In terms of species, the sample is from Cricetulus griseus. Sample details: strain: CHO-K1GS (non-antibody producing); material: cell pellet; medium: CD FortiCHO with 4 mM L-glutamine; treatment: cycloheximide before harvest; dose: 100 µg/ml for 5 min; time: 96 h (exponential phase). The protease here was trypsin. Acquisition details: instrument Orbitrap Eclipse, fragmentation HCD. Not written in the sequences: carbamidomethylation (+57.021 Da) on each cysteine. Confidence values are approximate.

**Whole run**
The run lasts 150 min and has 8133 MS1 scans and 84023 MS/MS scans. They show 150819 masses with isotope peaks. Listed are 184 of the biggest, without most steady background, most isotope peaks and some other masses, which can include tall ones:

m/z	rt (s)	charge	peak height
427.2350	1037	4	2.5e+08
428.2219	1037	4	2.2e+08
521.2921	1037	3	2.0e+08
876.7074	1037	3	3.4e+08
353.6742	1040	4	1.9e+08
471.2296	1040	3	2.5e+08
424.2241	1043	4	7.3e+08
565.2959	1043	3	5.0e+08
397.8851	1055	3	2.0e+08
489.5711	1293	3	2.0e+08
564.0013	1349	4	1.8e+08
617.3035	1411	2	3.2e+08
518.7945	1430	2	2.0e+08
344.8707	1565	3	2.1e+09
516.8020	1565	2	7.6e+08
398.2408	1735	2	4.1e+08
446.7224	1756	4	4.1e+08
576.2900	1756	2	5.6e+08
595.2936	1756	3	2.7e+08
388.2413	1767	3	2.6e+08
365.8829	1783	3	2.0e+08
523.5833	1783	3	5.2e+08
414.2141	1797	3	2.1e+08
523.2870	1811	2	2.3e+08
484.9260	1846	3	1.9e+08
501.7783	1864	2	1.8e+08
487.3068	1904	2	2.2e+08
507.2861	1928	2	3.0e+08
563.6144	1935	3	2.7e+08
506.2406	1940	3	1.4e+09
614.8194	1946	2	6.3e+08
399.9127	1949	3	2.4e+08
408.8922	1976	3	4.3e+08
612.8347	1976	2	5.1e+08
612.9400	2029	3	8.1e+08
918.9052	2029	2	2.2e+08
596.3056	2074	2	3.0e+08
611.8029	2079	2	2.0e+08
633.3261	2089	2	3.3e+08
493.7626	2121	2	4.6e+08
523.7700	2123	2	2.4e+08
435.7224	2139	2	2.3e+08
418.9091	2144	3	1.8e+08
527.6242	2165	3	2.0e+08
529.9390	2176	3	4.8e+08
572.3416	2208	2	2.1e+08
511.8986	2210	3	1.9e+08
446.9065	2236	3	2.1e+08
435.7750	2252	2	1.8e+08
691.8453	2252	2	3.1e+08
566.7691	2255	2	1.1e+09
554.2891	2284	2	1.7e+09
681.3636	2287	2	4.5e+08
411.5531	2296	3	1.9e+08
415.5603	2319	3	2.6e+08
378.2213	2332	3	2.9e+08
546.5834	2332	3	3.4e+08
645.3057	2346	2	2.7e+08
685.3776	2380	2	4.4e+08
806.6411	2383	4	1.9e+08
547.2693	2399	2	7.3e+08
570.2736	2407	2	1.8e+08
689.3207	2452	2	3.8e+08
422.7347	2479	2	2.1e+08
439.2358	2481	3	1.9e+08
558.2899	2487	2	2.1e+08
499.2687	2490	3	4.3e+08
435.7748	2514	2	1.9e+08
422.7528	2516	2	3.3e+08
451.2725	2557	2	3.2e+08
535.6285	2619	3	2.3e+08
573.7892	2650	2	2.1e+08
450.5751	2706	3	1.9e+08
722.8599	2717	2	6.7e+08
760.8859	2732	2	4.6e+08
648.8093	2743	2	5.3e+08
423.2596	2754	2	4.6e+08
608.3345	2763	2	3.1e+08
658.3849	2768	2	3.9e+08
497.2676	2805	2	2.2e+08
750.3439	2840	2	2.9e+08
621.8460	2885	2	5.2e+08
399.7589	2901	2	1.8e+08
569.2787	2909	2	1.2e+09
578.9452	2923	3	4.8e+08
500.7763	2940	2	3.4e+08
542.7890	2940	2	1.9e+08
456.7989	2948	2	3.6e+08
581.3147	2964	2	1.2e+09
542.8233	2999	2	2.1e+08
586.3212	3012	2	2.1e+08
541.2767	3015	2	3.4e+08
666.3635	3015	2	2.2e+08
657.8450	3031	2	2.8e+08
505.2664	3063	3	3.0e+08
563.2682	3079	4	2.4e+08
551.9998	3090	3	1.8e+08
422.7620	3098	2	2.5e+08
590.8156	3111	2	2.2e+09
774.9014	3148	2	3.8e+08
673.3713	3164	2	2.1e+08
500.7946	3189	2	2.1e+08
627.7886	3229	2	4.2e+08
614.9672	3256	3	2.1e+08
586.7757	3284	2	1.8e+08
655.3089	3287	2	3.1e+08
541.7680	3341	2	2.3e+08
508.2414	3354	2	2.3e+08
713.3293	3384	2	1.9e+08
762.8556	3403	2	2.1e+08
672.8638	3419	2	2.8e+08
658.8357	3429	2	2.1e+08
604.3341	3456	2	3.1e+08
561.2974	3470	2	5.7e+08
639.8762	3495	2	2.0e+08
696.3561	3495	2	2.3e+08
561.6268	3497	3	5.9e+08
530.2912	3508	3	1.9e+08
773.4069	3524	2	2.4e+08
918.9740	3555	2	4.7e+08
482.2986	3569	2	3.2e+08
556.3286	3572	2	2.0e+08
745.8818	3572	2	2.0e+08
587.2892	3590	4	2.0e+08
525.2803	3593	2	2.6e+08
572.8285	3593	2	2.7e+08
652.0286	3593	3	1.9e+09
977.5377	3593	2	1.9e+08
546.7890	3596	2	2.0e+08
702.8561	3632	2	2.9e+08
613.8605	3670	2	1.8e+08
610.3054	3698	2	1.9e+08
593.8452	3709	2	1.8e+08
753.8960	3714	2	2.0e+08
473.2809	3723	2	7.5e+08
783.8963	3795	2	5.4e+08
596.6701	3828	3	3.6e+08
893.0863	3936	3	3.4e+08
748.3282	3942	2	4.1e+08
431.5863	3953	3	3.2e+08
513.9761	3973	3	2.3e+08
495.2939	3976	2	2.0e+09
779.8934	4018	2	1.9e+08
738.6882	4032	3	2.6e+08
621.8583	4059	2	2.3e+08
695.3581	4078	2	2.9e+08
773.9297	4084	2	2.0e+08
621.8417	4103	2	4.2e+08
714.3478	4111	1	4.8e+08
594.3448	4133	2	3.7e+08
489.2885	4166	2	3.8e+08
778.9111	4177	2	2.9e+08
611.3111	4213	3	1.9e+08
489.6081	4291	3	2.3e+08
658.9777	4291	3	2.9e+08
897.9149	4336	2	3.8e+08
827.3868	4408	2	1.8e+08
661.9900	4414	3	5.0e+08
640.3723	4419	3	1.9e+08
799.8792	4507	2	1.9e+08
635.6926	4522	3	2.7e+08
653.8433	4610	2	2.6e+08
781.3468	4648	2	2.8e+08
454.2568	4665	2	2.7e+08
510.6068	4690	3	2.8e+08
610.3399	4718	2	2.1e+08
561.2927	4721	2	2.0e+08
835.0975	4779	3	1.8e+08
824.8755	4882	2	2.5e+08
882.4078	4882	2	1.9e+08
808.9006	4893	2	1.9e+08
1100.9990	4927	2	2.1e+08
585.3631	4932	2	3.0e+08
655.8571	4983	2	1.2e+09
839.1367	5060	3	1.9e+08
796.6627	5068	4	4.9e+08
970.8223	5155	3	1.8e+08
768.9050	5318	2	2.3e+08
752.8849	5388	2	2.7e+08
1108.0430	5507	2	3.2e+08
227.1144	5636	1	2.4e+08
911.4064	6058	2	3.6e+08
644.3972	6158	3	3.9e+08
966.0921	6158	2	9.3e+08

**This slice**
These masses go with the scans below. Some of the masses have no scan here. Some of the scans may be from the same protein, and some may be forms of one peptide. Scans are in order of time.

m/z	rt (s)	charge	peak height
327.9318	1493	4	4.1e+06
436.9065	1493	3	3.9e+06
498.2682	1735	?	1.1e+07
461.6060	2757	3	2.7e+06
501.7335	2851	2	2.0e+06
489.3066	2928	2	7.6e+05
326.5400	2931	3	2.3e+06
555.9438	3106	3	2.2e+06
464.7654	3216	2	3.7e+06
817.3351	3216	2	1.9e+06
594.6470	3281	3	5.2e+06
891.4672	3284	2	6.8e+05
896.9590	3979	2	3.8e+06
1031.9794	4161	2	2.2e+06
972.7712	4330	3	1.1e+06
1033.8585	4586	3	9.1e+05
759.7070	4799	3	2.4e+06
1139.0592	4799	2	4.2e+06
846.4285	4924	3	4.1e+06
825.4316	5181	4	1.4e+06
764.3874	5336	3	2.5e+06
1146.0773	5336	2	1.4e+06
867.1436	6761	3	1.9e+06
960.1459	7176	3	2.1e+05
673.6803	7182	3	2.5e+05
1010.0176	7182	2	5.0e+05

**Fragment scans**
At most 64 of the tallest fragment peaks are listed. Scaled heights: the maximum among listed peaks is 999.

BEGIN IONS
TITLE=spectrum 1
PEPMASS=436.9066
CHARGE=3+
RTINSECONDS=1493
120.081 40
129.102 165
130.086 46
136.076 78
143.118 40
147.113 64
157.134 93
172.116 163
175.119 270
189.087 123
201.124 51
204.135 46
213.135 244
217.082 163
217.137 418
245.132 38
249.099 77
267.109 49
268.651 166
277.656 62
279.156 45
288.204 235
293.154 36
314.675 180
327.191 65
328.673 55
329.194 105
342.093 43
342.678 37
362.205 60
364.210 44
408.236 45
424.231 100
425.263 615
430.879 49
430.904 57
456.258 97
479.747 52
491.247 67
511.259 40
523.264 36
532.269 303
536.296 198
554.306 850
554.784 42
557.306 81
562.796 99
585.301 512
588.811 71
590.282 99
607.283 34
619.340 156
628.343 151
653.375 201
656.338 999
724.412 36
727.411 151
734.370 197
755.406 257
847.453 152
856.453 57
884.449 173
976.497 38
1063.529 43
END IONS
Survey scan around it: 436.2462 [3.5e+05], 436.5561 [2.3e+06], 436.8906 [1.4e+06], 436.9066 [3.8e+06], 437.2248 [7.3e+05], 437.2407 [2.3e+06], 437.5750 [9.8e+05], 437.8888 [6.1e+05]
Match: AIRDEAVEHIR
P(correct): 0.99
Other contenders: n/a
From: Complex I intermediate-associated protein 30, mitochondrial (Ndufaf1, G3H103)
Peak annotations: a2 at 157.13 | y1 at 175.12 | y3++ at 213.14 | int EH-H2O at 249.10 | int EH at 267.11 | y4-H2O++ at 268.65 | y4++ at 277.66 | y2 at 288.20 | b5++ at 293.15 | y5++ at 327.19 | b6++ at 328.67 | y3-NH3 at 408.24 | y3 at 425.26 | precursor-H2O+++ at 430.90 | b4 at 456.26 | b9++ at 511.26 | y4-H2O at 536.30 | y4 at 554.31 | a5 at 557.31 | y9++ at 562.80 | b5 at 585.30 | y10++ at 619.34 | a6 at 628.34 | y5 at 653.38 | b6 at 656.34 | y6 at 724.41 | a7 at 727.41 | b7 at 755.41 | a8 at 856.45 | b8 at 884.45
Probable co-eluting peptide: MISEIDKEGTGK/3 at m/z 436.56, with y1 at 147.11 | y2 at 204.14 | b2 at 245.13 | y4 at 362.21 | y5 at 491.25 | y7 at 734.37 | y8 at 847.45 | y9 at 976.50 | y10 at 1063.53

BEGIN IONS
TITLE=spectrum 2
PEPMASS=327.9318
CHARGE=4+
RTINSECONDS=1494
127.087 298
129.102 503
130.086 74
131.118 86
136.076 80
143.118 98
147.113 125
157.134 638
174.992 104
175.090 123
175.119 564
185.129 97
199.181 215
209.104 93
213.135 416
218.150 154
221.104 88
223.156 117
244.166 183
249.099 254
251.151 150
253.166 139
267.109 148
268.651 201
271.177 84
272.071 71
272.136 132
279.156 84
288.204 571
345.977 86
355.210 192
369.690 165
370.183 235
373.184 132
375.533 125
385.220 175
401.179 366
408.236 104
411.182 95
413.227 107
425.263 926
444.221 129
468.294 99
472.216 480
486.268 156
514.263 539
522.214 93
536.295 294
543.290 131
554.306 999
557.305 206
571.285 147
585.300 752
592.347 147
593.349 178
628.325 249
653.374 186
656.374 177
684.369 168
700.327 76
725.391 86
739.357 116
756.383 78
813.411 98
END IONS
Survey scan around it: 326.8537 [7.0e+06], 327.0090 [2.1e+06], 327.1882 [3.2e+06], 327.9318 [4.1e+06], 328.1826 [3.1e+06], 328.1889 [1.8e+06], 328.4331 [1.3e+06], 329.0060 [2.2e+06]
Same neutral mass as scan 1, at another charge and at about the same time. The peaks in common include scan 1's b5, y1, y2, y3, y3++, y4 and y5.
Match: AIRDEAVEHIR
P(correct): 0.99
Other contenders: n/a
From: Complex I intermediate-associated protein 30, mitochondrial (Ndufaf1, G3H103)
Peak annotations: a2 at 157.13 | y1 at 175.12 | b2 at 185.13 | y3++ at 213.14 | int HI-CO at 223.16 | int EH-H2O at 249.10 | int HI at 251.15 | int EH at 267.11 | y4-H2O++ at 268.65 | y2-NH3 at 271.18 | int RD at 272.14 | y2 at 288.20 | b7-NH3++ at 369.69 | y9+++ at 375.53 | int IRD at 385.22 | int RDE at 401.18 | y3-NH3 at 408.24 | y10+++ at 413.23 | y3 at 425.26 | int RDEA at 472.22 | int IRDE at 514.26 | y4-H2O at 536.30 | y4 at 554.31 | a5 at 557.31 | b5 at 585.30 | y5 at 653.37

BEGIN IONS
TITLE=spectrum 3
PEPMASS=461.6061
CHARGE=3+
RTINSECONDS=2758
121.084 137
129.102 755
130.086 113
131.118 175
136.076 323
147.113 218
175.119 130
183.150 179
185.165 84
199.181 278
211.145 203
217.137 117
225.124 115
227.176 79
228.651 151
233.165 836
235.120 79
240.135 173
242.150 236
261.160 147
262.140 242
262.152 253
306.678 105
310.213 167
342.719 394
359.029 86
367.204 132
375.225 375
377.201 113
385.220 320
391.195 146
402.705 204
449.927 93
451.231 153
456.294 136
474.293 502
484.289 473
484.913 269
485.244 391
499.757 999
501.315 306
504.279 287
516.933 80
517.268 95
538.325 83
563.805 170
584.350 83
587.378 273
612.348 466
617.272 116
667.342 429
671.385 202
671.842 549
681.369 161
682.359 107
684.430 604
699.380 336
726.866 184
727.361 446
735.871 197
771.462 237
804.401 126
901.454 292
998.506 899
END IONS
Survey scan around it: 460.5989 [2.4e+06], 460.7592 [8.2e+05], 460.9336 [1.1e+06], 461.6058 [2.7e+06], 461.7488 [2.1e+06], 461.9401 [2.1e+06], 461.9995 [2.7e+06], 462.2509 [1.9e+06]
Match: IRDVQSPLVLDK
P(correct): 0.99
Other contenders: n/a
From: Complex I intermediate-associated protein 30, mitochondrial (Ndufaf1, G3H103)
Peak annotations: y1-H2O at 129.10 | y1-NH3 at 130.09 | y1 at 147.11 | y2 at 262.14 | b5++ at 306.68 | int PLV at 310.21 | y6++ at 342.72 | y3 at 375.23 | b3 at 385.22 | a4 at 456.29 | y4 at 474.29 | b4 at 484.29 | int PLVLD at 538.33 | a5 at 584.35 | y5 at 587.38 | b5 at 612.35 | a6 at 671.39 | b6-H2O at 681.37 | b6-NH3 at 682.36 | y6 at 684.43 | b6 at 699.38 | y7 at 771.46
Probable co-eluting peptide: FIIQSEKPPHYLESR/4 at m/z 461.75, with y1 at 175.12 | b2 at 261.16 | y2 at 262.15 | y3 at 391.20 | y4 at 504.28 | y5 at 667.34 | y6 at 804.40 | y7 at 901.45 | y8 at 998.51

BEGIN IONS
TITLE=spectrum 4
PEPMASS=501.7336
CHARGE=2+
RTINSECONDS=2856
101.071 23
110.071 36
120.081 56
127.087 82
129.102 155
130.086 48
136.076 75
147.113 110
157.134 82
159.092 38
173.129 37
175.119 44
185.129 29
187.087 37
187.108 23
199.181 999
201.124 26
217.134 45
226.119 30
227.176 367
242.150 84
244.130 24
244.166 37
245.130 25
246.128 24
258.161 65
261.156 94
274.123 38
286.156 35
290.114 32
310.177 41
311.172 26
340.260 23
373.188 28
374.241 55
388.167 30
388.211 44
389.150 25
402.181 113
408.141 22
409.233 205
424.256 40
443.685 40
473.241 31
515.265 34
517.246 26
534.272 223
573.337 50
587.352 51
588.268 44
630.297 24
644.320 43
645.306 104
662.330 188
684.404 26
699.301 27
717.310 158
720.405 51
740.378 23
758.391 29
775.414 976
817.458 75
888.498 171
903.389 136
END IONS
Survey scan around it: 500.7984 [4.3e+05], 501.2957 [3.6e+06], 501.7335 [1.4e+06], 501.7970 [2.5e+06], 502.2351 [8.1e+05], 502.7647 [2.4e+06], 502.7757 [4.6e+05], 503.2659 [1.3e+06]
Match: VWEDYYK
P(correct): 0.90
Other contenders: n/a
From: Far upstream element (FUSE) binding protein 3 (Fubp3, A0A8C2LXA1)
Peak annotations: y1-H2O at 129.10 | y1-NH3 at 130.09 | imm(Y) at 136.08 | y1 at 147.11 | imm(W) at 159.09 | a2 at 258.16 | b2 at 286.16 | y2 at 310.18 | y6-NH3++ at 443.69 | y3 at 473.24 | y4 at 588.27 | y5-H2O at 699.30 | y5 at 717.31 | y6 at 903.39
Probable co-eluting peptide: IILQCLNK/2 at m/z 501.30, with b2 at 227.18 | y2 at 261.16 | b3 at 340.26 | y3 at 374.24 | y4 at 534.27 | y5 at 662.33 | y6 at 775.41 | y7 at 888.50

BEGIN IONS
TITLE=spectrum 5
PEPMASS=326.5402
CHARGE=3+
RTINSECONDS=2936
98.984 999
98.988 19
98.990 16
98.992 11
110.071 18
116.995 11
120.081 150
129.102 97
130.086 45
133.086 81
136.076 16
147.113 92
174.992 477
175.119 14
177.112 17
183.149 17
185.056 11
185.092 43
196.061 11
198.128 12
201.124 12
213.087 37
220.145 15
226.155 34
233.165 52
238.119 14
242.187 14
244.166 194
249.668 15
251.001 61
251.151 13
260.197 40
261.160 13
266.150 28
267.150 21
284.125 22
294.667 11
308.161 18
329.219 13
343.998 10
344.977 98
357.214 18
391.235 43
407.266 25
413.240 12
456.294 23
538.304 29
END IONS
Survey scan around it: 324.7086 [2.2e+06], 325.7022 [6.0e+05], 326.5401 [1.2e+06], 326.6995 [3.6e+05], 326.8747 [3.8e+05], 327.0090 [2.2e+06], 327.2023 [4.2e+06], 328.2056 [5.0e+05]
Match: LKDLTFLK
P(correct): 0.90
Other contenders: n/a
From: SLC35A4 upstream open reading frame protein (LOC113830746, A0A9J7FHC2)
Peak annotations: imm(F) at 120.08 | y1-H2O at 129.10 | y1-NH3 at 130.09 | y1 at 147.11 | b2 at 242.19 | y2 at 260.20 | a3 at 329.22 | b3 at 357.21 | y3 at 407.27

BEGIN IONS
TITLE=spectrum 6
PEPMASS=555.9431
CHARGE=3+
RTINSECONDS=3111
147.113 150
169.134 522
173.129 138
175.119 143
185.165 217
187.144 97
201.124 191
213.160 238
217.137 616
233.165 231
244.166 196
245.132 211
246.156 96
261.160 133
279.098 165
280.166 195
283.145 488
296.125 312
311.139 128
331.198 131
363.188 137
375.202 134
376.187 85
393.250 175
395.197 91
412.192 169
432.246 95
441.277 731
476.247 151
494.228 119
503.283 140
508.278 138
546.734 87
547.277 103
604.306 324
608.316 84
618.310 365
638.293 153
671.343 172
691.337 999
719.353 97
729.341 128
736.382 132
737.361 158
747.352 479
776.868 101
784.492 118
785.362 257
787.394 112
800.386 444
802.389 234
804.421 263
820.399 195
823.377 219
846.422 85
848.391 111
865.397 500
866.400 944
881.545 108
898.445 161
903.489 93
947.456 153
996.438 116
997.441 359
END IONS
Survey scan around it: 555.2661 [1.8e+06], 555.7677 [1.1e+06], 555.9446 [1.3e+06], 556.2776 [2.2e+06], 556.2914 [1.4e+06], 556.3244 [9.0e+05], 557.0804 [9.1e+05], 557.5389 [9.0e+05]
Match: LTYHGFTVEDATSPK
P(correct): 0.99
Other contenders: n/a
From: TGF-beta receptor type-2 (Tgfbr2, G3GV87)
Peak annotations: y1 at 147.11 | a2 at 187.14 | y2 at 244.17 | y3 at 331.20 | y4 at 432.25 | y5 at 503.28 | y6 at 618.31 | b6 at 719.35 | y7-H2O at 729.34 | y7 at 747.35 | y14++ at 776.87 | b7-H2O at 802.39 | b7 at 820.40 | y8 at 846.42
Probable co-eluting peptide: LMEEIMSEK/2 at m/z 555.27, with b2 at 245.13 | y3 at 363.19 | y4 at 494.23 | y7 at 865.40 | y8 at 996.44

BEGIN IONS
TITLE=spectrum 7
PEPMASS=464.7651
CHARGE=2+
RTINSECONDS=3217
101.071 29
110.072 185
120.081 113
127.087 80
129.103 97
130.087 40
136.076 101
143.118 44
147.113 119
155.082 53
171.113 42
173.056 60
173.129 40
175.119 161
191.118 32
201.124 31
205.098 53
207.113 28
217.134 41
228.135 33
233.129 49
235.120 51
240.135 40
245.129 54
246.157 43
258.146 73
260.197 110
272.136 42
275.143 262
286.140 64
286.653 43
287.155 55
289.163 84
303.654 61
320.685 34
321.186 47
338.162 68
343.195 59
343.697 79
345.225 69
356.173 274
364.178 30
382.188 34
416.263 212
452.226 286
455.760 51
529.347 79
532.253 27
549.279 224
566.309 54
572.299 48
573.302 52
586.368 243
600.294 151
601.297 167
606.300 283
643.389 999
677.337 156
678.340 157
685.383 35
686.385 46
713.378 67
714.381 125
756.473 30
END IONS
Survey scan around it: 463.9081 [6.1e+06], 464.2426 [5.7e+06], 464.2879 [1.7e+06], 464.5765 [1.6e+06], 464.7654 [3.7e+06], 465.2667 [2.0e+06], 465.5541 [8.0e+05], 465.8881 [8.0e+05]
Match: DGLGGLAVAR
P(correct): 0.99
Other contenders: n/a
From: Far upstream element (FUSE) binding protein 3 (Fubp3, A0A8C2LXA1)
Peak annotations: b2 at 173.06 | y1 at 175.12 | int GLG at 228.14 | y2 at 246.16 | a3 at 258.15 | b3 at 286.14 | y3 at 345.23 | y4 at 416.26 | precursor-H2O++ at 455.76 | y5 at 529.35 | y6 at 586.37 | y7 at 643.39 | y8 at 756.47
Probable co-eluting peptide: AFHPFIAGPYNR/3 at m/z 463.91, with y2 at 289.16 | b3 at 356.17 | y3 at 452.23 | y4 at 549.28 | b5 at 600.29 | y5 at 606.30 | y6 at 677.34 | b6 at 713.38

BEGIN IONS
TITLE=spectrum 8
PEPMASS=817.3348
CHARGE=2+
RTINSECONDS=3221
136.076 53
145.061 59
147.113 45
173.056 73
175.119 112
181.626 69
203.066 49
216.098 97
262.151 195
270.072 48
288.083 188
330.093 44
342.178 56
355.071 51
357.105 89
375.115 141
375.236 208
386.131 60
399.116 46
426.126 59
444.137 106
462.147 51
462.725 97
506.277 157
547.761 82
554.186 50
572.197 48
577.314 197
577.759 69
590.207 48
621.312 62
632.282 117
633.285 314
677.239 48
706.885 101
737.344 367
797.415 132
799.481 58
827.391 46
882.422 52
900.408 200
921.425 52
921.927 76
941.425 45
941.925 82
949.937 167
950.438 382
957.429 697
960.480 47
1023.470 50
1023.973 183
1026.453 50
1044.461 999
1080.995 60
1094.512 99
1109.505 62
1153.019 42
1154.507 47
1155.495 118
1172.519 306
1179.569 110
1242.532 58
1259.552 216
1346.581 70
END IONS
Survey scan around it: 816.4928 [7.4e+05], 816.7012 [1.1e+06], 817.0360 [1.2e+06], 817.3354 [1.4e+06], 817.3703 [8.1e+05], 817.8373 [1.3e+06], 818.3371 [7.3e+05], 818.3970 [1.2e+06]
Match: DGDSSQSGYCAMLSR
P(correct): 0.99
Other contenders: n/a
From: Complex I intermediate-associated protein 30, mitochondrial (Ndufaf1, G3H103)
Peak annotations: imm(Y) at 136.08 | a2 at 145.06 | b2 at 173.06 | y1 at 175.12 | int DS at 203.07 | int SQ at 216.10 | y2 at 262.15 | b3-H2O at 270.07 | b3 at 288.08 | b4-H2O at 357.11 | b4 at 375.12 | y3 at 375.24 | b5-H2O at 444.14 | b5 at 462.15 | y4 at 506.28 | b6-H2O at 572.20 | y5 at 577.31 | y10-H2O++ at 577.76 | b6 at 590.21 | b7 at 677.24 | y6 at 737.34 | y7 at 900.41 | y8 at 957.43 | y9-H2O at 1026.45 | y9 at 1044.46 | y10-H2O at 1154.51 | y10-NH3 at 1155.50 | y10 at 1172.52 | y11-NH3 at 1242.53 | y11 at 1259.55 | y12 at 1346.58

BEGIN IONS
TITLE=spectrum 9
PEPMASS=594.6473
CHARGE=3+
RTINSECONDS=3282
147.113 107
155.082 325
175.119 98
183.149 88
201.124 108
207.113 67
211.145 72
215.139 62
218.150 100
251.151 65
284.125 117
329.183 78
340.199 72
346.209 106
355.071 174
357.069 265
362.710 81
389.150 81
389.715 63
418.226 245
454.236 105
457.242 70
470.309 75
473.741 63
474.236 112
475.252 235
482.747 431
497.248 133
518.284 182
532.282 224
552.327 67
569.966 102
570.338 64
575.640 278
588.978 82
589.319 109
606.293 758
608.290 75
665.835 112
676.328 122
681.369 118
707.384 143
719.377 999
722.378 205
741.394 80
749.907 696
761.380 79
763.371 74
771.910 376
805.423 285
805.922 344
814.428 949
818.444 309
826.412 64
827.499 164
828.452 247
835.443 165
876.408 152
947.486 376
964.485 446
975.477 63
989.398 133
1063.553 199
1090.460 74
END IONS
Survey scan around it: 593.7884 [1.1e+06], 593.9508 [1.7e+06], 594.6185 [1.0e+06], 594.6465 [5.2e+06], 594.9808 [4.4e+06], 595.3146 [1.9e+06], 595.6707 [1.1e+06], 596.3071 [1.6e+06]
Match: GPEGRPLQEVIMEQAK
P(correct): 0.99
Other contenders: n/a
From: Complex I intermediate-associated protein 30, mitochondrial (Ndufaf1, G3H103)
Peak annotations: y1 at 147.11 | b2 at 155.08 | int PL-CO at 183.15 | y2-NH3 at 201.12 | int PL at 211.15 | y2 at 218.15 | b3 at 284.13 | y3-NH3 at 329.18 | y3 at 346.21 | int MEQ at 389.15 | b8++ at 418.23 | y4-H2O at 457.24 | b9-H2O++ at 473.74 | b9-NH3++ at 474.24 | y4 at 475.25 | b9++ at 482.75 | b5 at 497.25 | b10++ at 532.28 | y15+++ at 575.64 | y5 at 606.29 | b7 at 707.38 | y6 at 719.38 | y13-NH3++ at 741.39 | y13++ at 749.91 | y14-H2O++ at 805.42 | y14-NH3++ at 805.92 | y14++ at 814.43 | y7 at 818.44 | b8 at 835.44 | y8 at 947.49 | b9 at 964.49 | b10 at 1063.55

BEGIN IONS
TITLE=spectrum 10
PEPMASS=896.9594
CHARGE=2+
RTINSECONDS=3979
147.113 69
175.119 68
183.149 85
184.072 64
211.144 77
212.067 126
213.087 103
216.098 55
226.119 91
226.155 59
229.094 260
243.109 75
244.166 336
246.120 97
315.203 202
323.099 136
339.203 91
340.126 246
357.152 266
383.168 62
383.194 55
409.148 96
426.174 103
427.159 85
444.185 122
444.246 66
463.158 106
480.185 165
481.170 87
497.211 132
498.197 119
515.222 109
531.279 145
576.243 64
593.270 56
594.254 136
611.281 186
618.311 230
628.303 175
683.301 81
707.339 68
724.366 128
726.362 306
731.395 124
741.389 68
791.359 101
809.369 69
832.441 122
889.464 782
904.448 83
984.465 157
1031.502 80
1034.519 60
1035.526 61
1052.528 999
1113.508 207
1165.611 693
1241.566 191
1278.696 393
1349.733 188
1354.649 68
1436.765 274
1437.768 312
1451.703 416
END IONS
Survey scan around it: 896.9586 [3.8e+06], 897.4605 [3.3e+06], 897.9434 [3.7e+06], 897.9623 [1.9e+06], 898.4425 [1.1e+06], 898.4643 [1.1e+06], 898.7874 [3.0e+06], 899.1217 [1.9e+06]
Match: NNQSALLYGTLSSEAPK
P(correct): 0.99
Other contenders: n/a
From: Complex I intermediate-associated protein 30, mitochondrial (Ndufaf1, G3H103)
Peak annotations: y1 at 147.11 | b2-NH3 at 212.07 | int QS at 216.10 | y2-H2O at 226.16 | b2 at 229.09 | int NQ at 243.11 | y2 at 244.17 | y3 at 315.20 | b3-NH3 at 340.13 | b3 at 357.15 | b4-H2O at 426.17 | b4-NH3 at 427.16 | b4 at 444.19 | y4 at 444.25 | b5-H2O at 497.21 | b5-NH3 at 498.20 | b5 at 515.22 | y5 at 531.28 | b6-NH3 at 611.28 | y6 at 618.31 | b6 at 628.30 | b7-NH3 at 724.37 | y7 at 731.40 | b7 at 741.39 | y8 at 832.44 | y9 at 889.46 | b8 at 904.45 | y10-H2O at 1034.52 | y10-H2O M+1 at 1035.53 | y10 at 1052.53 | y11 at 1165.61 | y12 at 1278.70 | y13 at 1349.73 | y14 at 1436.77 | y14 M+1 at 1437.77

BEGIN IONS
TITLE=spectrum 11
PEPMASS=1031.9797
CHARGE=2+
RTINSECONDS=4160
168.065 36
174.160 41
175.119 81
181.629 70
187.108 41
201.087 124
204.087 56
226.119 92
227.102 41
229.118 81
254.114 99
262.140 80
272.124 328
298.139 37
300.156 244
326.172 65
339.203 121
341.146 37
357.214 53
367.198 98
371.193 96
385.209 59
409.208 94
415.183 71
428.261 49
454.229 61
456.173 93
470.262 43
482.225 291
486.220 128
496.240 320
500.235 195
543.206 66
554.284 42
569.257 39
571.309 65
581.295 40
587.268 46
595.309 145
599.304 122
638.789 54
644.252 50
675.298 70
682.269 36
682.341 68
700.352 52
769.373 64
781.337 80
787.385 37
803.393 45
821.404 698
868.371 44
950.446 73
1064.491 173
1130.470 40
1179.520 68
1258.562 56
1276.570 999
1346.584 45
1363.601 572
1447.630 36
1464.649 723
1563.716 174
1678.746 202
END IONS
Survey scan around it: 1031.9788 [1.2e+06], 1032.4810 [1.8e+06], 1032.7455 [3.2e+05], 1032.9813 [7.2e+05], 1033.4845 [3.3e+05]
Match: EAALDVTSPDNEPEVSFDK
P(correct): 0.99
Other contenders: n/a
From: Complex I intermediate-associated protein 30, mitochondrial (Ndufaf1, G3H103)
Peak annotations: int VS at 187.11 | b2 at 201.09 | int EP at 227.10 | int LD at 229.12 | b3-H2O at 254.11 | y2 at 262.14 | b3 at 272.12 | int ALD at 300.16 | int PEV at 326.17 | int NEP at 341.15 | a4 at 357.21 | b4-H2O at 367.20 | int AALD at 371.19 | b4 at 385.21 | y3 at 409.21 | int PDNE at 456.17 | b5-H2O at 482.23 | y4 at 496.24 | b5 at 500.24 | a6 at 571.31 | b6-H2O at 581.30 | y5 at 595.31 | b6 at 599.30 | y11++ at 638.79 | int PEVSFD at 675.30 | int PDNEPE at 682.27 | b7-H2O at 682.34 | b7 at 700.35 | b8-H2O at 769.37 | b8 at 787.39 | y7-H2O at 803.39 | y7 at 821.40 | y8 at 950.45 | y9 at 1064.49 | y10 at 1179.52 | y11-H2O at 1258.56 | y11 at 1276.57 | y12-NH3 at 1346.58 | y12 at 1363.60 | y13-NH3 at 1447.63 | y13 at 1464.65 | y14 at 1563.72 | y15 at 1678.75

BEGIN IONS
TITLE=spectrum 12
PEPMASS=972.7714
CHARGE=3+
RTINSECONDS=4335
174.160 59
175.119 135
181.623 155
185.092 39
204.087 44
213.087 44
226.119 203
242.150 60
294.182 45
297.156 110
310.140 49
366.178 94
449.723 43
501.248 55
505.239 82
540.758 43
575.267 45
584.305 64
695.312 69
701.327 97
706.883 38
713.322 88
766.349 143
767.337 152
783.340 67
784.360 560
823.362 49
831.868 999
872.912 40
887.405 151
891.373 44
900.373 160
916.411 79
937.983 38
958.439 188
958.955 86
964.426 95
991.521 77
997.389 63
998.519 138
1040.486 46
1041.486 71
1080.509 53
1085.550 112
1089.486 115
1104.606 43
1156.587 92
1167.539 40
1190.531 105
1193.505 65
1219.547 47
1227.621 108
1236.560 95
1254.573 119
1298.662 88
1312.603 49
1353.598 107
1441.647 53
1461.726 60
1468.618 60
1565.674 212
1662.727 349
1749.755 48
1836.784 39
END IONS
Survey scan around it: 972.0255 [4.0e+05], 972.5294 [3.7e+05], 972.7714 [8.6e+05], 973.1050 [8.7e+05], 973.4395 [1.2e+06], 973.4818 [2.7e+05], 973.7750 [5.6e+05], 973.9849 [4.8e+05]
Match: QSHTTSAAPQASSPPDYTMAWAEYYR
P(correct): 0.99
Other contenders: n/a
From: Far upstream element (FUSE) binding protein 3 (Fubp3, A0A8C2LXA1)
Peak annotations: y1 at 175.12 | int SP at 185.09 | int PD at 213.09 | int PQ at 226.12 | int APQ at 297.16 | int PPD at 310.14 | y3 at 501.25 | b10++ at 505.24 | b11++ at 540.76 | b12-H2O++ at 575.27 | b7-H2O at 695.31 | y5 at 701.33 | b7 at 713.32 | b8-H2O at 766.35 | b8-NH3 at 767.34 | y12++ at 783.34 | b8 at 784.36 | y13-NH3++ at 823.36 | y13++ at 831.87 | y6 at 887.41 | y7 at 958.44 | b11 at 1080.51 | y8 at 1089.49 | b12 at 1167.54 | y9 at 1190.53 | b13-H2O at 1236.56 | b13 at 1254.57 | y10 at 1353.60 | y11 at 1468.62 | y12 at 1565.67 | y13 at 1662.73 | y14 at 1749.76 | y15 at 1836.78

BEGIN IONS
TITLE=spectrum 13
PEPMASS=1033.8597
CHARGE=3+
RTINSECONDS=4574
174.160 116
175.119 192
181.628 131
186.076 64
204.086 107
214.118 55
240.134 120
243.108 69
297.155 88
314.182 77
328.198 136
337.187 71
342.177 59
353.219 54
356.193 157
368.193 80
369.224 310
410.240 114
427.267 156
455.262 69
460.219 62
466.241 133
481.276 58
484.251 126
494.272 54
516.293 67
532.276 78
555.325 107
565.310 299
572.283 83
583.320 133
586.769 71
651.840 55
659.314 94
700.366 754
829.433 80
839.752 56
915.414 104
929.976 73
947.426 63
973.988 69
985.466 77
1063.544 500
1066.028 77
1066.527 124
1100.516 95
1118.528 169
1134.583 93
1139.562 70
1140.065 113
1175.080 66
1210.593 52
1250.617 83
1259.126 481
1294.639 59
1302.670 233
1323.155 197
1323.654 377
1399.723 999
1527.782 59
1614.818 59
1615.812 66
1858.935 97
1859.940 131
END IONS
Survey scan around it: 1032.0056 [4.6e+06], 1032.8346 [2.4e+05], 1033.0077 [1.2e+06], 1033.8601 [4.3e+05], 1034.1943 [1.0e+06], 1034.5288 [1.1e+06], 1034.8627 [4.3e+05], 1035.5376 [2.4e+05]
Match: VGGAGLGAPAAFGQSPFSQPPAAPHQNAFPPR
P(correct): 0.99
Other contenders: n/a
From: Far upstream element (FUSE) binding protein 3 (Fubp3, A0A8C2LXA1)
Peak annotations: y1 at 175.12 | b3 at 214.12 | int APA at 240.13 | int QN at 243.11 | int GAPA at 297.16 | a5 at 314.18 | int PPAA at 337.19 | b5 at 342.18 | y3 at 369.22 | a6 at 427.27 | b6 at 455.26 | int QSPF at 460.22 | b7-H2O at 494.27 | y4 at 516.29 | y9++ at 532.28 | a8 at 555.33 | b8-H2O at 565.31 | int PAAFGQ at 572.28 | b8 at 583.32 | y12++ at 651.84 | y13++ at 700.37 | y7 at 829.43 | y17++ at 929.98 | y9 at 1063.54 | y20++ at 1066.03 | y20++ M+1 at 1066.53 | y10 at 1134.58 | y21++ at 1139.56 | y21++ M+1 at 1140.07 | y22++ at 1175.08 | y23++ at 1210.59 | y24-NH3++ at 1250.62 | y24++ at 1259.13 | y25++ at 1294.64 | y12 at 1302.67 | y26++ at 1323.16 | y26++ M+1 at 1323.65 | y13 at 1399.72 | y14 at 1527.78 | y15 at 1614.82 | y15 M+1 at 1615.81 | y17 at 1858.94 | y17 M+1 at 1859.94

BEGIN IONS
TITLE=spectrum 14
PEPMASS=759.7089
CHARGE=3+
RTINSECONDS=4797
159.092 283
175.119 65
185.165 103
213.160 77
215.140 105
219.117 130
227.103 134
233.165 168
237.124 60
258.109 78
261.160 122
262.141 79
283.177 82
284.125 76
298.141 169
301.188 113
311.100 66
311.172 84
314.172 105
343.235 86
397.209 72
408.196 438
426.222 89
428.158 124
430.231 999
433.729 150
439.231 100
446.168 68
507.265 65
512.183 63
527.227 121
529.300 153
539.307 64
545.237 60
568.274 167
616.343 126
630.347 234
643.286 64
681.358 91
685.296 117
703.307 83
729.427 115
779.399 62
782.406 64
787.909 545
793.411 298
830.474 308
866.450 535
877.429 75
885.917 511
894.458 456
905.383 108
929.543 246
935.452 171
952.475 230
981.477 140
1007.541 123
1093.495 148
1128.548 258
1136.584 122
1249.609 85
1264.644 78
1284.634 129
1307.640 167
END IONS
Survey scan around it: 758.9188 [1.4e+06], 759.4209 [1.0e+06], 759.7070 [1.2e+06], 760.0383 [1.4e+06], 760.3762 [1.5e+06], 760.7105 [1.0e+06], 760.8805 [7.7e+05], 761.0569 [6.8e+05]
Match: GDWSVGTPGGVQEITYTVPADK
P(correct): 0.99
Other contenders: n/a
From: Far upstream element (FUSE) binding protein 3 (Fubp3, A0A8C2LXA1)
Peak annotations: imm(W) at 159.09 | y2 at 262.14 | int PAD at 284.13 | int PGGV at 311.17 | y7++ at 397.21 | b4-H2O at 428.16 | y4 at 430.23 | int PGGVQ at 439.23 | b4 at 446.17 | b5-H2O at 527.23 | y5 at 529.30 | b5 at 545.24 | int PGGVQE at 568.27 | y6 at 630.35 | b7-H2O at 685.30 | b7 at 703.31 | y15-NH3++ at 779.40 | y15++ at 787.91 | y7 at 793.41 | y8-NH3 at 877.43 | y8 at 894.46 | y9 at 1007.54 | y10 at 1136.58 | y11 at 1264.64
Probable co-eluting peptide: VLNGPEGEGVPEAVVTLNNQIK/3 at m/z 759.74, with b2 at 213.16 | y5 at 616.34 | y6 at 729.43 | y7 at 830.47 | y8 at 929.54 | b10 at 952.48 | b13 at 1249.61

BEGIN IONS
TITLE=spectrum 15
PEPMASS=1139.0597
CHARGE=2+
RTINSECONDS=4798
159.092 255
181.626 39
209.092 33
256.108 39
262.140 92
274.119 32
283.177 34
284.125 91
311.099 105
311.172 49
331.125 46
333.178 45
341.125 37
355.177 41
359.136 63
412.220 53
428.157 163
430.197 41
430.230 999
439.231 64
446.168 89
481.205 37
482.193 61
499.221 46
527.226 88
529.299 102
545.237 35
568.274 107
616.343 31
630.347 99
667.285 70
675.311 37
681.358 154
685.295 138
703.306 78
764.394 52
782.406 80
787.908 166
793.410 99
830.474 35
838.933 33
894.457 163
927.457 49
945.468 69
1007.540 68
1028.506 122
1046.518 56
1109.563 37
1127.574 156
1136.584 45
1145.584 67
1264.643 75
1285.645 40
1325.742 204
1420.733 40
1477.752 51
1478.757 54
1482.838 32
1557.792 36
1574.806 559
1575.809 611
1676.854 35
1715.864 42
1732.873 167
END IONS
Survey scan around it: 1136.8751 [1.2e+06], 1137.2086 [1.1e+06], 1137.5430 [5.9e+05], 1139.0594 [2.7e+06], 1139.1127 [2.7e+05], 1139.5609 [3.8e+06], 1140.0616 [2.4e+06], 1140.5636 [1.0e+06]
Same neutral mass as scan 14, in a different charge state and at about the same time. Shared peaks include that scan's y5, y6, y7, y8, y9, y10, y11 and y15++.
Match: GDWSVGTPGGVQEITYTVPADK
P(correct): 0.99
Other contenders: n/a
From: Far upstream element (FUSE) binding protein 3 (Fubp3, A0A8C2LXA1)
Peak annotations: imm(W) at 159.09 | int WS-H2O at 256.11 | y2 at 262.14 | int WS at 274.12 | int PAD at 284.13 | int PGGV at 311.17 | y3 at 333.18 | b3-H2O at 341.13 | b3 at 359.14 | y4-H2O at 412.22 | b4-H2O at 428.16 | y4 at 430.23 | int PGGVQ at 439.23 | b4 at 446.17 | b5-H2O at 527.23 | y5 at 529.30 | b5 at 545.24 | int PGGVQE at 568.27 | y6 at 630.35 | a7 at 675.31 | b7-H2O at 685.30 | b7 at 703.31 | y15++ at 787.91 | y7 at 793.41 | y8 at 894.46 | y9 at 1007.54 | y10 at 1136.58 | y11 at 1264.64 | y13 at 1420.73 | y14 at 1477.75 | y14 M+1 at 1478.76 | y15-NH3 at 1557.79 | y15 at 1574.81 | y15 M+1 at 1575.81 | y17-NH3 at 1715.86 | y17 at 1732.87

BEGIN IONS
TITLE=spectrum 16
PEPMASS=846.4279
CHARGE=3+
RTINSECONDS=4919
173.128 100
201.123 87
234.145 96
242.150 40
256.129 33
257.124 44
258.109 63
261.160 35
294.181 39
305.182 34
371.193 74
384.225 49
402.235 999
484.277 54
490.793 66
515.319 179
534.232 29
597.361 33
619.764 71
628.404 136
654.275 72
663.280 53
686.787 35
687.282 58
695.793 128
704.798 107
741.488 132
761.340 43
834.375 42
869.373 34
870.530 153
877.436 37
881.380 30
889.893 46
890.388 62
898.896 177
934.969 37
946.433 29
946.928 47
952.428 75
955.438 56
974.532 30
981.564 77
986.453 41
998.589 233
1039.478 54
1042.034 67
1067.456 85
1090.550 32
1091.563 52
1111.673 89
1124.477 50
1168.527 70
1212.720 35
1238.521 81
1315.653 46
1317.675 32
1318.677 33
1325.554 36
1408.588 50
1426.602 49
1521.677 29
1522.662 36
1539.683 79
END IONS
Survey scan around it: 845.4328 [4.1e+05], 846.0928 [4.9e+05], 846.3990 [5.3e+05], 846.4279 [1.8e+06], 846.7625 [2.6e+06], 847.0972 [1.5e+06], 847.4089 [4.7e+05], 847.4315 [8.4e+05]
Match: NGPGFHNDIDGNSTIQELLIPASK
P(correct): 0.99
Other contenders: n/a
From: Far upstream element (FUSE) binding protein 3 (Fubp3, A0A8C2LXA1)
Peak annotations: y2 at 234.15 | int IQ at 242.15 | int PAS at 256.13 | int QE at 258.11 | y3 at 305.18 | int IQE at 371.19 | y4-H2O at 384.23 | y4 at 402.24 | int IQEL at 484.28 | y9-H2O++ at 490.79 | y5 at 515.32 | b10++ at 534.23 | b12++ at 619.76 | y6 at 628.40 | b13-H2O++ at 654.28 | b13++ at 663.28 | b14-H2O++ at 704.80 | y7 at 741.49 | b15-H2O++ at 761.34 | b16++ at 834.38 | y8 at 870.53 | b17-H2O++ at 889.89 | b17-NH3++ at 890.39 | b17++ at 898.90 | b18-H2O++ at 946.43 | b18-NH3++ at 946.93 | b9 at 952.43 | b18++ at 955.44 | y9-NH3 at 981.56 | y9 at 998.59 | b10 at 1067.46 | y10 at 1111.67 | b11 at 1124.48 | y11 at 1212.72 | b12 at 1238.52 | b13 at 1325.55 | b14-H2O at 1408.59 | b14 at 1426.60 | b15-H2O at 1521.68 | b15-NH3 at 1522.66 | b15 at 1539.68

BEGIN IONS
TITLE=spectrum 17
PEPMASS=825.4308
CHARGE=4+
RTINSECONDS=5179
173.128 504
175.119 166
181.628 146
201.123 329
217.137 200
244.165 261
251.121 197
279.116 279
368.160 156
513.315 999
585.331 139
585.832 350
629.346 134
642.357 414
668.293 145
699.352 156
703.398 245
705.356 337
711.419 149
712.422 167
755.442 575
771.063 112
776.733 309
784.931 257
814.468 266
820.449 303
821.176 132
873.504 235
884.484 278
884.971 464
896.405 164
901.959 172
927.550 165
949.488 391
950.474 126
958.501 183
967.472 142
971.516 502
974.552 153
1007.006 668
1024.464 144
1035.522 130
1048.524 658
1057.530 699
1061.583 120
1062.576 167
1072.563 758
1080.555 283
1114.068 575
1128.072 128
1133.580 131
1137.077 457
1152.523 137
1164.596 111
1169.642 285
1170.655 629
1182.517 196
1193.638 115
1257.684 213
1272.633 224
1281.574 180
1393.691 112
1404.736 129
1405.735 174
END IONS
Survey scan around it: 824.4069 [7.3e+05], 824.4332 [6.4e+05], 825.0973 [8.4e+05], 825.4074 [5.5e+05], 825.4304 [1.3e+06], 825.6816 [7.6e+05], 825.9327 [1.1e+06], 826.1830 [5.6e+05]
Match: LRDEAVVRPGFLSQAEEDTLTSELEPQLR
P(correct): 0.90
Other contenders: n/a
From: Alpha-ketoglutarate-dependent dioxygenase alkB homolog 7, mitochondrial (Alkbh7, A0A3L7HKR6)
Peak annotations: int LS-CO at 173.13 | y1 at 175.12 | int LS at 201.12 | y4 at 513.32 | y5 at 642.36 | b19+++ at 705.36 | y6 at 755.44 | b21+++ at 776.73 | b14++ at 784.93 | b15++ at 820.45 | precursor-NH3++++ at 821.18 | y7 at 884.48 | b16++ at 884.97 | b17++ at 949.49 | y8 at 971.52 | b18++ at 1007.01 | b19-H2O++ at 1048.52 | b19++ at 1057.53 | y9 at 1072.56 | b20++ at 1114.07 | b21++ at 1164.60 | b23++ at 1272.63 | b25++ at 1393.69

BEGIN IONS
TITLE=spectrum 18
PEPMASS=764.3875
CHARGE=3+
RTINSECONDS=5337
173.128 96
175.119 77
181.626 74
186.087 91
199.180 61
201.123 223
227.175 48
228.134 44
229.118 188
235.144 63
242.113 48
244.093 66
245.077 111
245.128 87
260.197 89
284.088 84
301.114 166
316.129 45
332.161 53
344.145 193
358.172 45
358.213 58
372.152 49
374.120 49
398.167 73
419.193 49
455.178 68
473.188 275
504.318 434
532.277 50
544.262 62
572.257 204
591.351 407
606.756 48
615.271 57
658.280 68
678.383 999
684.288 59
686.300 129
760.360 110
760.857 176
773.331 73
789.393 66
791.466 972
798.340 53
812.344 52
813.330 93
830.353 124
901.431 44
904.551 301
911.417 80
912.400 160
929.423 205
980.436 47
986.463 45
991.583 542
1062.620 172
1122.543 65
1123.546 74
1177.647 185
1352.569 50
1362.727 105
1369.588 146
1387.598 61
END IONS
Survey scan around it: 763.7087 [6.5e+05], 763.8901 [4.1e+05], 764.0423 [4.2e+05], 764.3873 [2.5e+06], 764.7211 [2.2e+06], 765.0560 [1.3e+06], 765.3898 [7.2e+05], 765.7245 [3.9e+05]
Match: VEDEVNSGVGQDASLLSSPFIK
P(correct): 0.99
Other contenders: n/a
From: SLC35A4 upstream open reading frame protein (LOC113830746, A0A9J7FHC2)
Peak annotations: int GQ at 186.09 | int LL-CO at 199.18 | a2 at 201.12 | int LL at 227.18 | b2 at 229.12 | int QD at 244.09 | int ED at 245.08 | int PF at 245.13 | y2 at 260.20 | int GQD at 301.11 | int SPF at 332.16 | b3 at 344.15 | int VNSG at 358.17 | int PFI at 358.21 | int GQDA at 372.15 | int EDE at 374.12 | int SSPF at 419.19 | b4-H2O at 455.18 | b4 at 473.19 | y4 at 504.32 | a5 at 544.26 | b5 at 572.26 | y5 at 591.35 | y6 at 678.38 | b6 at 686.30 | b7 at 773.33 | y7 at 791.47 | b8-H2O at 812.34 | b8-NH3 at 813.33 | b8 at 830.35 | a9 at 901.43 | y8 at 904.55 | b9-H2O at 911.42 | b9-NH3 at 912.40 | b9 at 929.42 | y9 at 991.58 | y10 at 1062.62 | y11 at 1177.65 | y13 at 1362.73 | b14-H2O at 1369.59 | b14 at 1387.60

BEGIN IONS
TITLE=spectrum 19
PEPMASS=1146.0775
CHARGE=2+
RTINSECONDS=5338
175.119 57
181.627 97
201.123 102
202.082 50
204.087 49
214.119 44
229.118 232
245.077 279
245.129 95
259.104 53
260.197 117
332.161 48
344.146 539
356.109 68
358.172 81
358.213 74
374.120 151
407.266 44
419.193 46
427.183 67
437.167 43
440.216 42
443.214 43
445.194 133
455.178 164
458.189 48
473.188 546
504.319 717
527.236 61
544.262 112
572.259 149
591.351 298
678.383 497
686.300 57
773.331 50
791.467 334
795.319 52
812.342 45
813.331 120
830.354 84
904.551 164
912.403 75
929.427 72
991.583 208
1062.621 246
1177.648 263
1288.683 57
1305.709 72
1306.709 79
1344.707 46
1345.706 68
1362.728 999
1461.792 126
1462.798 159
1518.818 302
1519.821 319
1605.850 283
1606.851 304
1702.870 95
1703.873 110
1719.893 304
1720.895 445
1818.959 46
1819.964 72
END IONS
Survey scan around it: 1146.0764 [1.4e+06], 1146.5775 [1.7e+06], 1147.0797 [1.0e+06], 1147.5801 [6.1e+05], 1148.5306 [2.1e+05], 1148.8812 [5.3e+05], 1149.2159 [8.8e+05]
Same neutral mass as scan 18, at another charge and at about the same time. Shared peaks include that scan's y5, y6, y7, y8, y9, y10, y11 and y13.
Match: VEDEVNSGVGQDASLLSSPFIK
P(correct): 0.99
Other contenders: n/a
From: SLC35A4 upstream open reading frame protein (LOC113830746, A0A9J7FHC2)
Peak annotations: a2 at 201.12 | int NS at 202.08 | int VN at 214.12 | b2 at 229.12 | int ED at 245.08 | int PF at 245.13 | int NSG at 259.10 | y2 at 260.20 | int SPF at 332.16 | b3 at 344.15 | int EDE-H2O at 356.11 | int VNSG at 358.17 | int PFI at 358.21 | int EDE at 374.12 | y3 at 407.27 | int SSPF at 419.19 | a4 at 445.19 | b4-H2O at 455.18 | int DEVN at 458.19 | b4 at 473.19 | y4 at 504.32 | a5 at 544.26 | b5 at 572.26 | y5 at 591.35 | y6 at 678.38 | b6 at 686.30 | b7 at 773.33 | y7 at 791.47 | b8-H2O at 812.34 | b8-NH3 at 813.33 | b8 at 830.35 | y8 at 904.55 | b9-NH3 at 912.40 | b9 at 929.43 | y9 at 991.58 | y10 at 1062.62 | y11 at 1177.65 | y12-NH3 at 1288.68 | y12 at 1305.71 | y12 M+1 at 1306.71 | y13-H2O at 1344.71 | y13-NH3 at 1345.71 | y13 at 1362.73 | y14 at 1461.79 | y14 M+1 at 1462.80 | y15 at 1518.82 | y15 M+1 at 1519.82 | y16 at 1605.85 | y16 M+1 at 1606.85 | y17-NH3 at 1702.87 | y17-NH3 M+1 at 1703.87 | y17 at 1719.89 | y17 M+1 at 1720.90 | y18 at 1818.96 | y18 M+1 at 1819.96

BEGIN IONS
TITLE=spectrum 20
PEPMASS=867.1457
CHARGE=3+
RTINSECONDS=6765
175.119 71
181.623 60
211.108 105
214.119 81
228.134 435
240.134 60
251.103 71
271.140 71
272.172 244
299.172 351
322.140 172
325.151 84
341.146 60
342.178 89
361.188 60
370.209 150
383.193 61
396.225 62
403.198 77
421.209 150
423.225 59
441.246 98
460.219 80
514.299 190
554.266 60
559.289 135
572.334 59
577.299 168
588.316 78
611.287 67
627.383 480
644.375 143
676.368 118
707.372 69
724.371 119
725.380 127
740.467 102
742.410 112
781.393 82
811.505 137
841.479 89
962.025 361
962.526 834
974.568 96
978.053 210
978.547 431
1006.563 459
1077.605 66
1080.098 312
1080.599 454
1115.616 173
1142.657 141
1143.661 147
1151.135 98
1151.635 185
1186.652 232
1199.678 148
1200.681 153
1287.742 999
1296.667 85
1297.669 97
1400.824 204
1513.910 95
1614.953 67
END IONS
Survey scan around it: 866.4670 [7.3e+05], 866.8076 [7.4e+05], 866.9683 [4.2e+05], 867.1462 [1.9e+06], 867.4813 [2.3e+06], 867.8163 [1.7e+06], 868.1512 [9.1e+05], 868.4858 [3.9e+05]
Match: VQAAAFGPDQTLLPLVHVLDLEPR
P(correct): 0.98
Other contenders: n/a
From: Alpha-ketoglutarate-dependent dioxygenase alkB homolog 7, mitochondrial (Alkbh7, A0A3L7HKR6)
Peak annotations: y1 at 175.12 | b2-NH3 at 211.11 | int AAA at 214.12 | b2 at 228.13 | int QAA at 271.14 | y2 at 272.17 | b3 at 299.17 | int PDQ at 341.15 | int QAAA at 342.18 | int AAAF at 361.19 | b4 at 370.21 | b5 at 441.25 | y4 at 514.30 | b6 at 588.32 | y11++ at 644.38 | y6-NH3 at 725.38 | y6 at 742.41 | y7 at 841.48 | y17++ at 978.05 | y8 at 978.55 | y18++ at 1006.56 | y9 at 1077.61 | y19++ at 1080.10 | y19++ M+1 at 1080.60 | y20++ at 1115.62 | y21++ at 1151.14 | y21++ M+1 at 1151.64 | y22++ at 1186.65 | y11 at 1287.74 | y12 at 1400.82 | y13 at 1513.91 | y14 at 1614.95
Probable co-eluting peptide: SYAVVGVPPDIMGIGPAYAIPAALQK/3 at m/z 866.81, with b2 at 251.10 | b3 at 322.14 | b4 at 421.21 | b6 at 577.30 | y6 at 627.38 | b7 at 676.37 | y7 at 740.47 | y8 at 811.51 | y9 at 974.57 | y11 at 1142.66 | y12 at 1199.68

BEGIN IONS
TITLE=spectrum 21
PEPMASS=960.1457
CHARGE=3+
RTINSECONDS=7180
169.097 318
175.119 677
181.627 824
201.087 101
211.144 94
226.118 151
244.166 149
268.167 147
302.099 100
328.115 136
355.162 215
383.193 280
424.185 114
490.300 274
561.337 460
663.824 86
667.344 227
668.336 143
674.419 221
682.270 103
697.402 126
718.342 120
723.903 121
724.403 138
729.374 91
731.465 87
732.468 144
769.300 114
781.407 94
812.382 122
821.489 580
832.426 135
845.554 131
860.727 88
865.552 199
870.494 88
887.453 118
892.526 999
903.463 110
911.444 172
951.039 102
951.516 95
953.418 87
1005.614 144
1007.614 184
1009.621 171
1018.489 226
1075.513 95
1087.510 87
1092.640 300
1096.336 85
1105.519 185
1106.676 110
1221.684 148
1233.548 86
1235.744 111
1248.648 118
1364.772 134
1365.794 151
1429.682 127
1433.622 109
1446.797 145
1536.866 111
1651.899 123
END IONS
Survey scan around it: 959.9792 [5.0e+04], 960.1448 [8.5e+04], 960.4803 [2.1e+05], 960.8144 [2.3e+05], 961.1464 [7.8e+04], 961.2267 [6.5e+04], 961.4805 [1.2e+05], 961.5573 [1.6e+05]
Match: EAGLSNLFGESPDDPQESIAFLATLTR
P(correct): 0.99
Other contenders: n/a
From: Rho GTPase-activating protein 18 (LOC103158731, A0A8C2LG22)
Peak annotations: y1 at 175.12 | b2 at 201.09 | int PQ at 226.12 | int PDD at 328.12 | int PQE at 355.16 | y4 at 490.30 | y5 at 561.34 | b7-H2O at 667.34 | y6 at 674.42 | int PDDPQE at 682.27 | y13++ at 723.90 | y13++ M+1 at 724.40 | y14++ at 781.41 | y7 at 821.49 | b8 at 832.43 | y16++ at 887.45 | y8 at 892.53 | y9 at 1005.61 | b10 at 1018.49 | b11-H2O at 1087.51 | y10 at 1092.64 | b11 at 1105.52 | y11 at 1221.68 | y13 at 1446.80

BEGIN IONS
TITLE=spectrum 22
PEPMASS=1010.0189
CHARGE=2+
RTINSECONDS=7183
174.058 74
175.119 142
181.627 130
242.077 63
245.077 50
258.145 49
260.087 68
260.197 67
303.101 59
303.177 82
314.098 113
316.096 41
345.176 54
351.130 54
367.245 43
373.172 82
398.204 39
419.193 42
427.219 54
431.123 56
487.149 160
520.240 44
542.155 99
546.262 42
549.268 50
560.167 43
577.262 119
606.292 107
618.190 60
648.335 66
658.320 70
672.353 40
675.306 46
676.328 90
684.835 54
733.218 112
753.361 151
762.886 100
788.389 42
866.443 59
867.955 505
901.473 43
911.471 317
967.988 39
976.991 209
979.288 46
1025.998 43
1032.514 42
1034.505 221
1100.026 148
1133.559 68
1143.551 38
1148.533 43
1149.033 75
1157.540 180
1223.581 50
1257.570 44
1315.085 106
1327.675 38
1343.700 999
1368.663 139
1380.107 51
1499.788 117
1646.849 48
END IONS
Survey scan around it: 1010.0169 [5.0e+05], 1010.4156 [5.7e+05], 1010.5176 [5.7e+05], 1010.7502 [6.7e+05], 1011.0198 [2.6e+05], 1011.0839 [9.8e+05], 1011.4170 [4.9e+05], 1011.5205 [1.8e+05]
Match: DSGLFGVPLTMLLEQDQR
P(correct): 0.99
Other contenders: n/a
From: Rho GTPase-activating protein 18 (LOC103158731, A0A8C2LG22)
Peak annotations: y1 at 175.12 | b3-H2O at 242.08 | int SGL at 258.15 | b3 at 260.09 | y2 at 303.18 | a4 at 345.18 | b4 at 373.17 | b5 at 520.24 | y4 at 546.26 | a6 at 549.27 | b6 at 577.26 | a7 at 648.34 | b7-H2O at 658.32 | y11++ at 672.35 | y5 at 675.31 | b7 at 676.33 | y6 at 788.39 | y7 at 901.47 | y8 at 1032.51 | y9 at 1133.56 | y11 at 1343.70 | y13 at 1499.79 | y14 at 1646.85

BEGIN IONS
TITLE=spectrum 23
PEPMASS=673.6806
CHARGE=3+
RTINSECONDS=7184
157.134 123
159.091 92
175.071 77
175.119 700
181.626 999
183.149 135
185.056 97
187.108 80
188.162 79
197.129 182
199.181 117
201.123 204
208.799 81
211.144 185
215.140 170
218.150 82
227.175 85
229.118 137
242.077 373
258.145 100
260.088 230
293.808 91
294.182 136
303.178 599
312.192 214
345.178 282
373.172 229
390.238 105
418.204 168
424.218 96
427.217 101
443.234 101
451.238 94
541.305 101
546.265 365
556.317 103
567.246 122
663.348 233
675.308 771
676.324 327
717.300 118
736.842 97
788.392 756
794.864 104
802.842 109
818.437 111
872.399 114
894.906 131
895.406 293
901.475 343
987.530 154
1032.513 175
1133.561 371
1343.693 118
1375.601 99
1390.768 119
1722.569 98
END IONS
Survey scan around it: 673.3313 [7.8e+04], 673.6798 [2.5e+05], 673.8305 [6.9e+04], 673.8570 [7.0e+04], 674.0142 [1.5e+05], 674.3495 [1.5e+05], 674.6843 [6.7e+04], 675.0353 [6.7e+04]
The same neutral mass as scan 22, in a different charge state and at about the same time. Recurring here: that scan's y2, y4, y5, y6, y7, y8, y9 and y11.
Match: DSGLFGVPLTMLLEQDQR
P(correct): 0.99
Other contenders: n/a
From: Rho GTPase-activating protein 18 (LOC103158731, A0A8C2LG22)
Peak annotations: a2 at 175.07 | y1 at 175.12 | int PL-CO at 183.15 | b2-H2O at 185.06 | int VP at 197.13 | int LL-CO at 199.18 | int PL at 211.14 | int LT at 215.14 | int LL at 227.18 | b3-H2O at 242.08 | int SGL at 258.15 | b3 at 260.09 | int PLT-H2O at 294.18 | y2 at 303.18 | int PLT at 312.19 | a4 at 345.18 | b4 at 373.17 | y3 at 418.20 | int PLTM at 443.23 | y7++ at 451.24 | y4 at 546.27 | int PLTML at 556.32 | y11-H2O++ at 663.35 | y5 at 675.31 | b7 at 676.32 | y6 at 788.39 | y7 at 901.48 | b10 at 987.53 | y8 at 1032.51 | y9 at 1133.56 | y11 at 1343.69

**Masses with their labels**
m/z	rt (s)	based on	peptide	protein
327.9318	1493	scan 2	AIRDEAVEHIR	Ndufaf1
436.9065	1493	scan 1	AIRDEAVEHIR	Ndufaf1
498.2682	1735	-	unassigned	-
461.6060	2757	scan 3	IRDVQSPLVLDK	Ndufaf1
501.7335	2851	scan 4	VWEDYYK	Fubp3
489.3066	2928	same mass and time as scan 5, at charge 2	LKDLTFLK	SLC35A4 upstream open reading frame protein (A0A9J7FHC2)
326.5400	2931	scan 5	LKDLTFLK	SLC35A4 upstream open reading frame protein (A0A9J7FHC2)
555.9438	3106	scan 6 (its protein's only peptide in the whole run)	LTYHGFTVEDATSPK	Tgfbr2 (rests on one peptide)
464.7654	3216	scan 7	DGLGGLAVAR	Fubp3
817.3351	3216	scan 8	DGDSSQSGYCAMLSR	Ndufaf1
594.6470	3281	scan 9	GPEGRPLQEVIMEQAK	Ndufaf1
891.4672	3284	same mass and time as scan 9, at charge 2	GPEGRPLQEVIMEQAK	Ndufaf1
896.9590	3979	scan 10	NNQSALLYGTLSSEAPK	Ndufaf1
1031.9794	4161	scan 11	EAALDVTSPDNEPEVSFDK	Ndufaf1
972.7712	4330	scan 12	QSHTTSAAPQASSPPDYTMAWAEYYR	Fubp3
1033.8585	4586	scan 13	VGGAGLGAPAAFGQSPFSQPPAAPHQNAFPPR	Fubp3
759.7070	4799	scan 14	GDWSVGTPGGVQEITYTVPADK	Fubp3
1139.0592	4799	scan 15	GDWSVGTPGGVQEITYTVPADK	Fubp3
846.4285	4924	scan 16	NGPGFHNDIDGNSTIQELLIPASK	Fubp3
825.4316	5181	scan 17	LRDEAVVRPGFLSQAEEDTLTSELEPQLR	Alkbh7
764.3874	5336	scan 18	VEDEVNSGVGQDASLLSSPFIK	SLC35A4 upstream open reading frame protein (A0A9J7FHC2)
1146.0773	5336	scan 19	VEDEVNSGVGQDASLLSSPFIK	SLC35A4 upstream open reading frame protein (A0A9J7FHC2)
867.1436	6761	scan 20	VQAAAFGPDQTLLPLVHVLDLEPR	Alkbh7
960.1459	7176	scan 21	EAGLSNLFGESPDDPQESIAFLATLTR	Rho GTPase-activating protein 18 (A0A8C2LG22)
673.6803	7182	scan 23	DSGLFGVPLTMLLEQDQR	Rho GTPase-activating protein 18 (A0A8C2LG22)
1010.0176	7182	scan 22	DSGLFGVPLTMLLEQDQR	Rho GTPase-activating protein 18 (A0A8C2LG22)

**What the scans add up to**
- Scans 1, 2, 3, 8, 9, 10 and 11: 6 peptides of Complex I intermediate-associated protein 30, mitochondrial (Ndufaf1, G3H103). These scans cover residues 67-96, 108-123, 158-189 and 268-279 of its 329 residues.
- Scans 4, 7, 12, 13, 14, 15 and 16: 6 peptides of Far upstream element (FUSE) binding protein 3 (Fubp3, A0A8C2LXA1). These scans cover residues 150-173, 328-337, 344-365, 425-456, 515-521 and 523-548 of its 568 residues.
- Scans 5, 18 and 19: 2 peptides of SLC35A4 upstream open reading frame protein (LOC113830746, A0A9J7FHC2). These scans cover residues 32-39 and 49-70 of its 124 residues.
- Scans 17 and 20: 2 peptides of Alpha-ketoglutarate-dependent dioxygenase alkB homolog 7, mitochondrial (Alkbh7, A0A3L7HKR6). These scans cover residues 29-57 and 92-115 of its 221 residues.
- Scans 21, 22 and 23: 2 peptides of Rho GTPase-activating protein 18 (LOC103158731, A0A8C2LG22). These scans cover residues 115-141 and 321-338 of its 666 residues.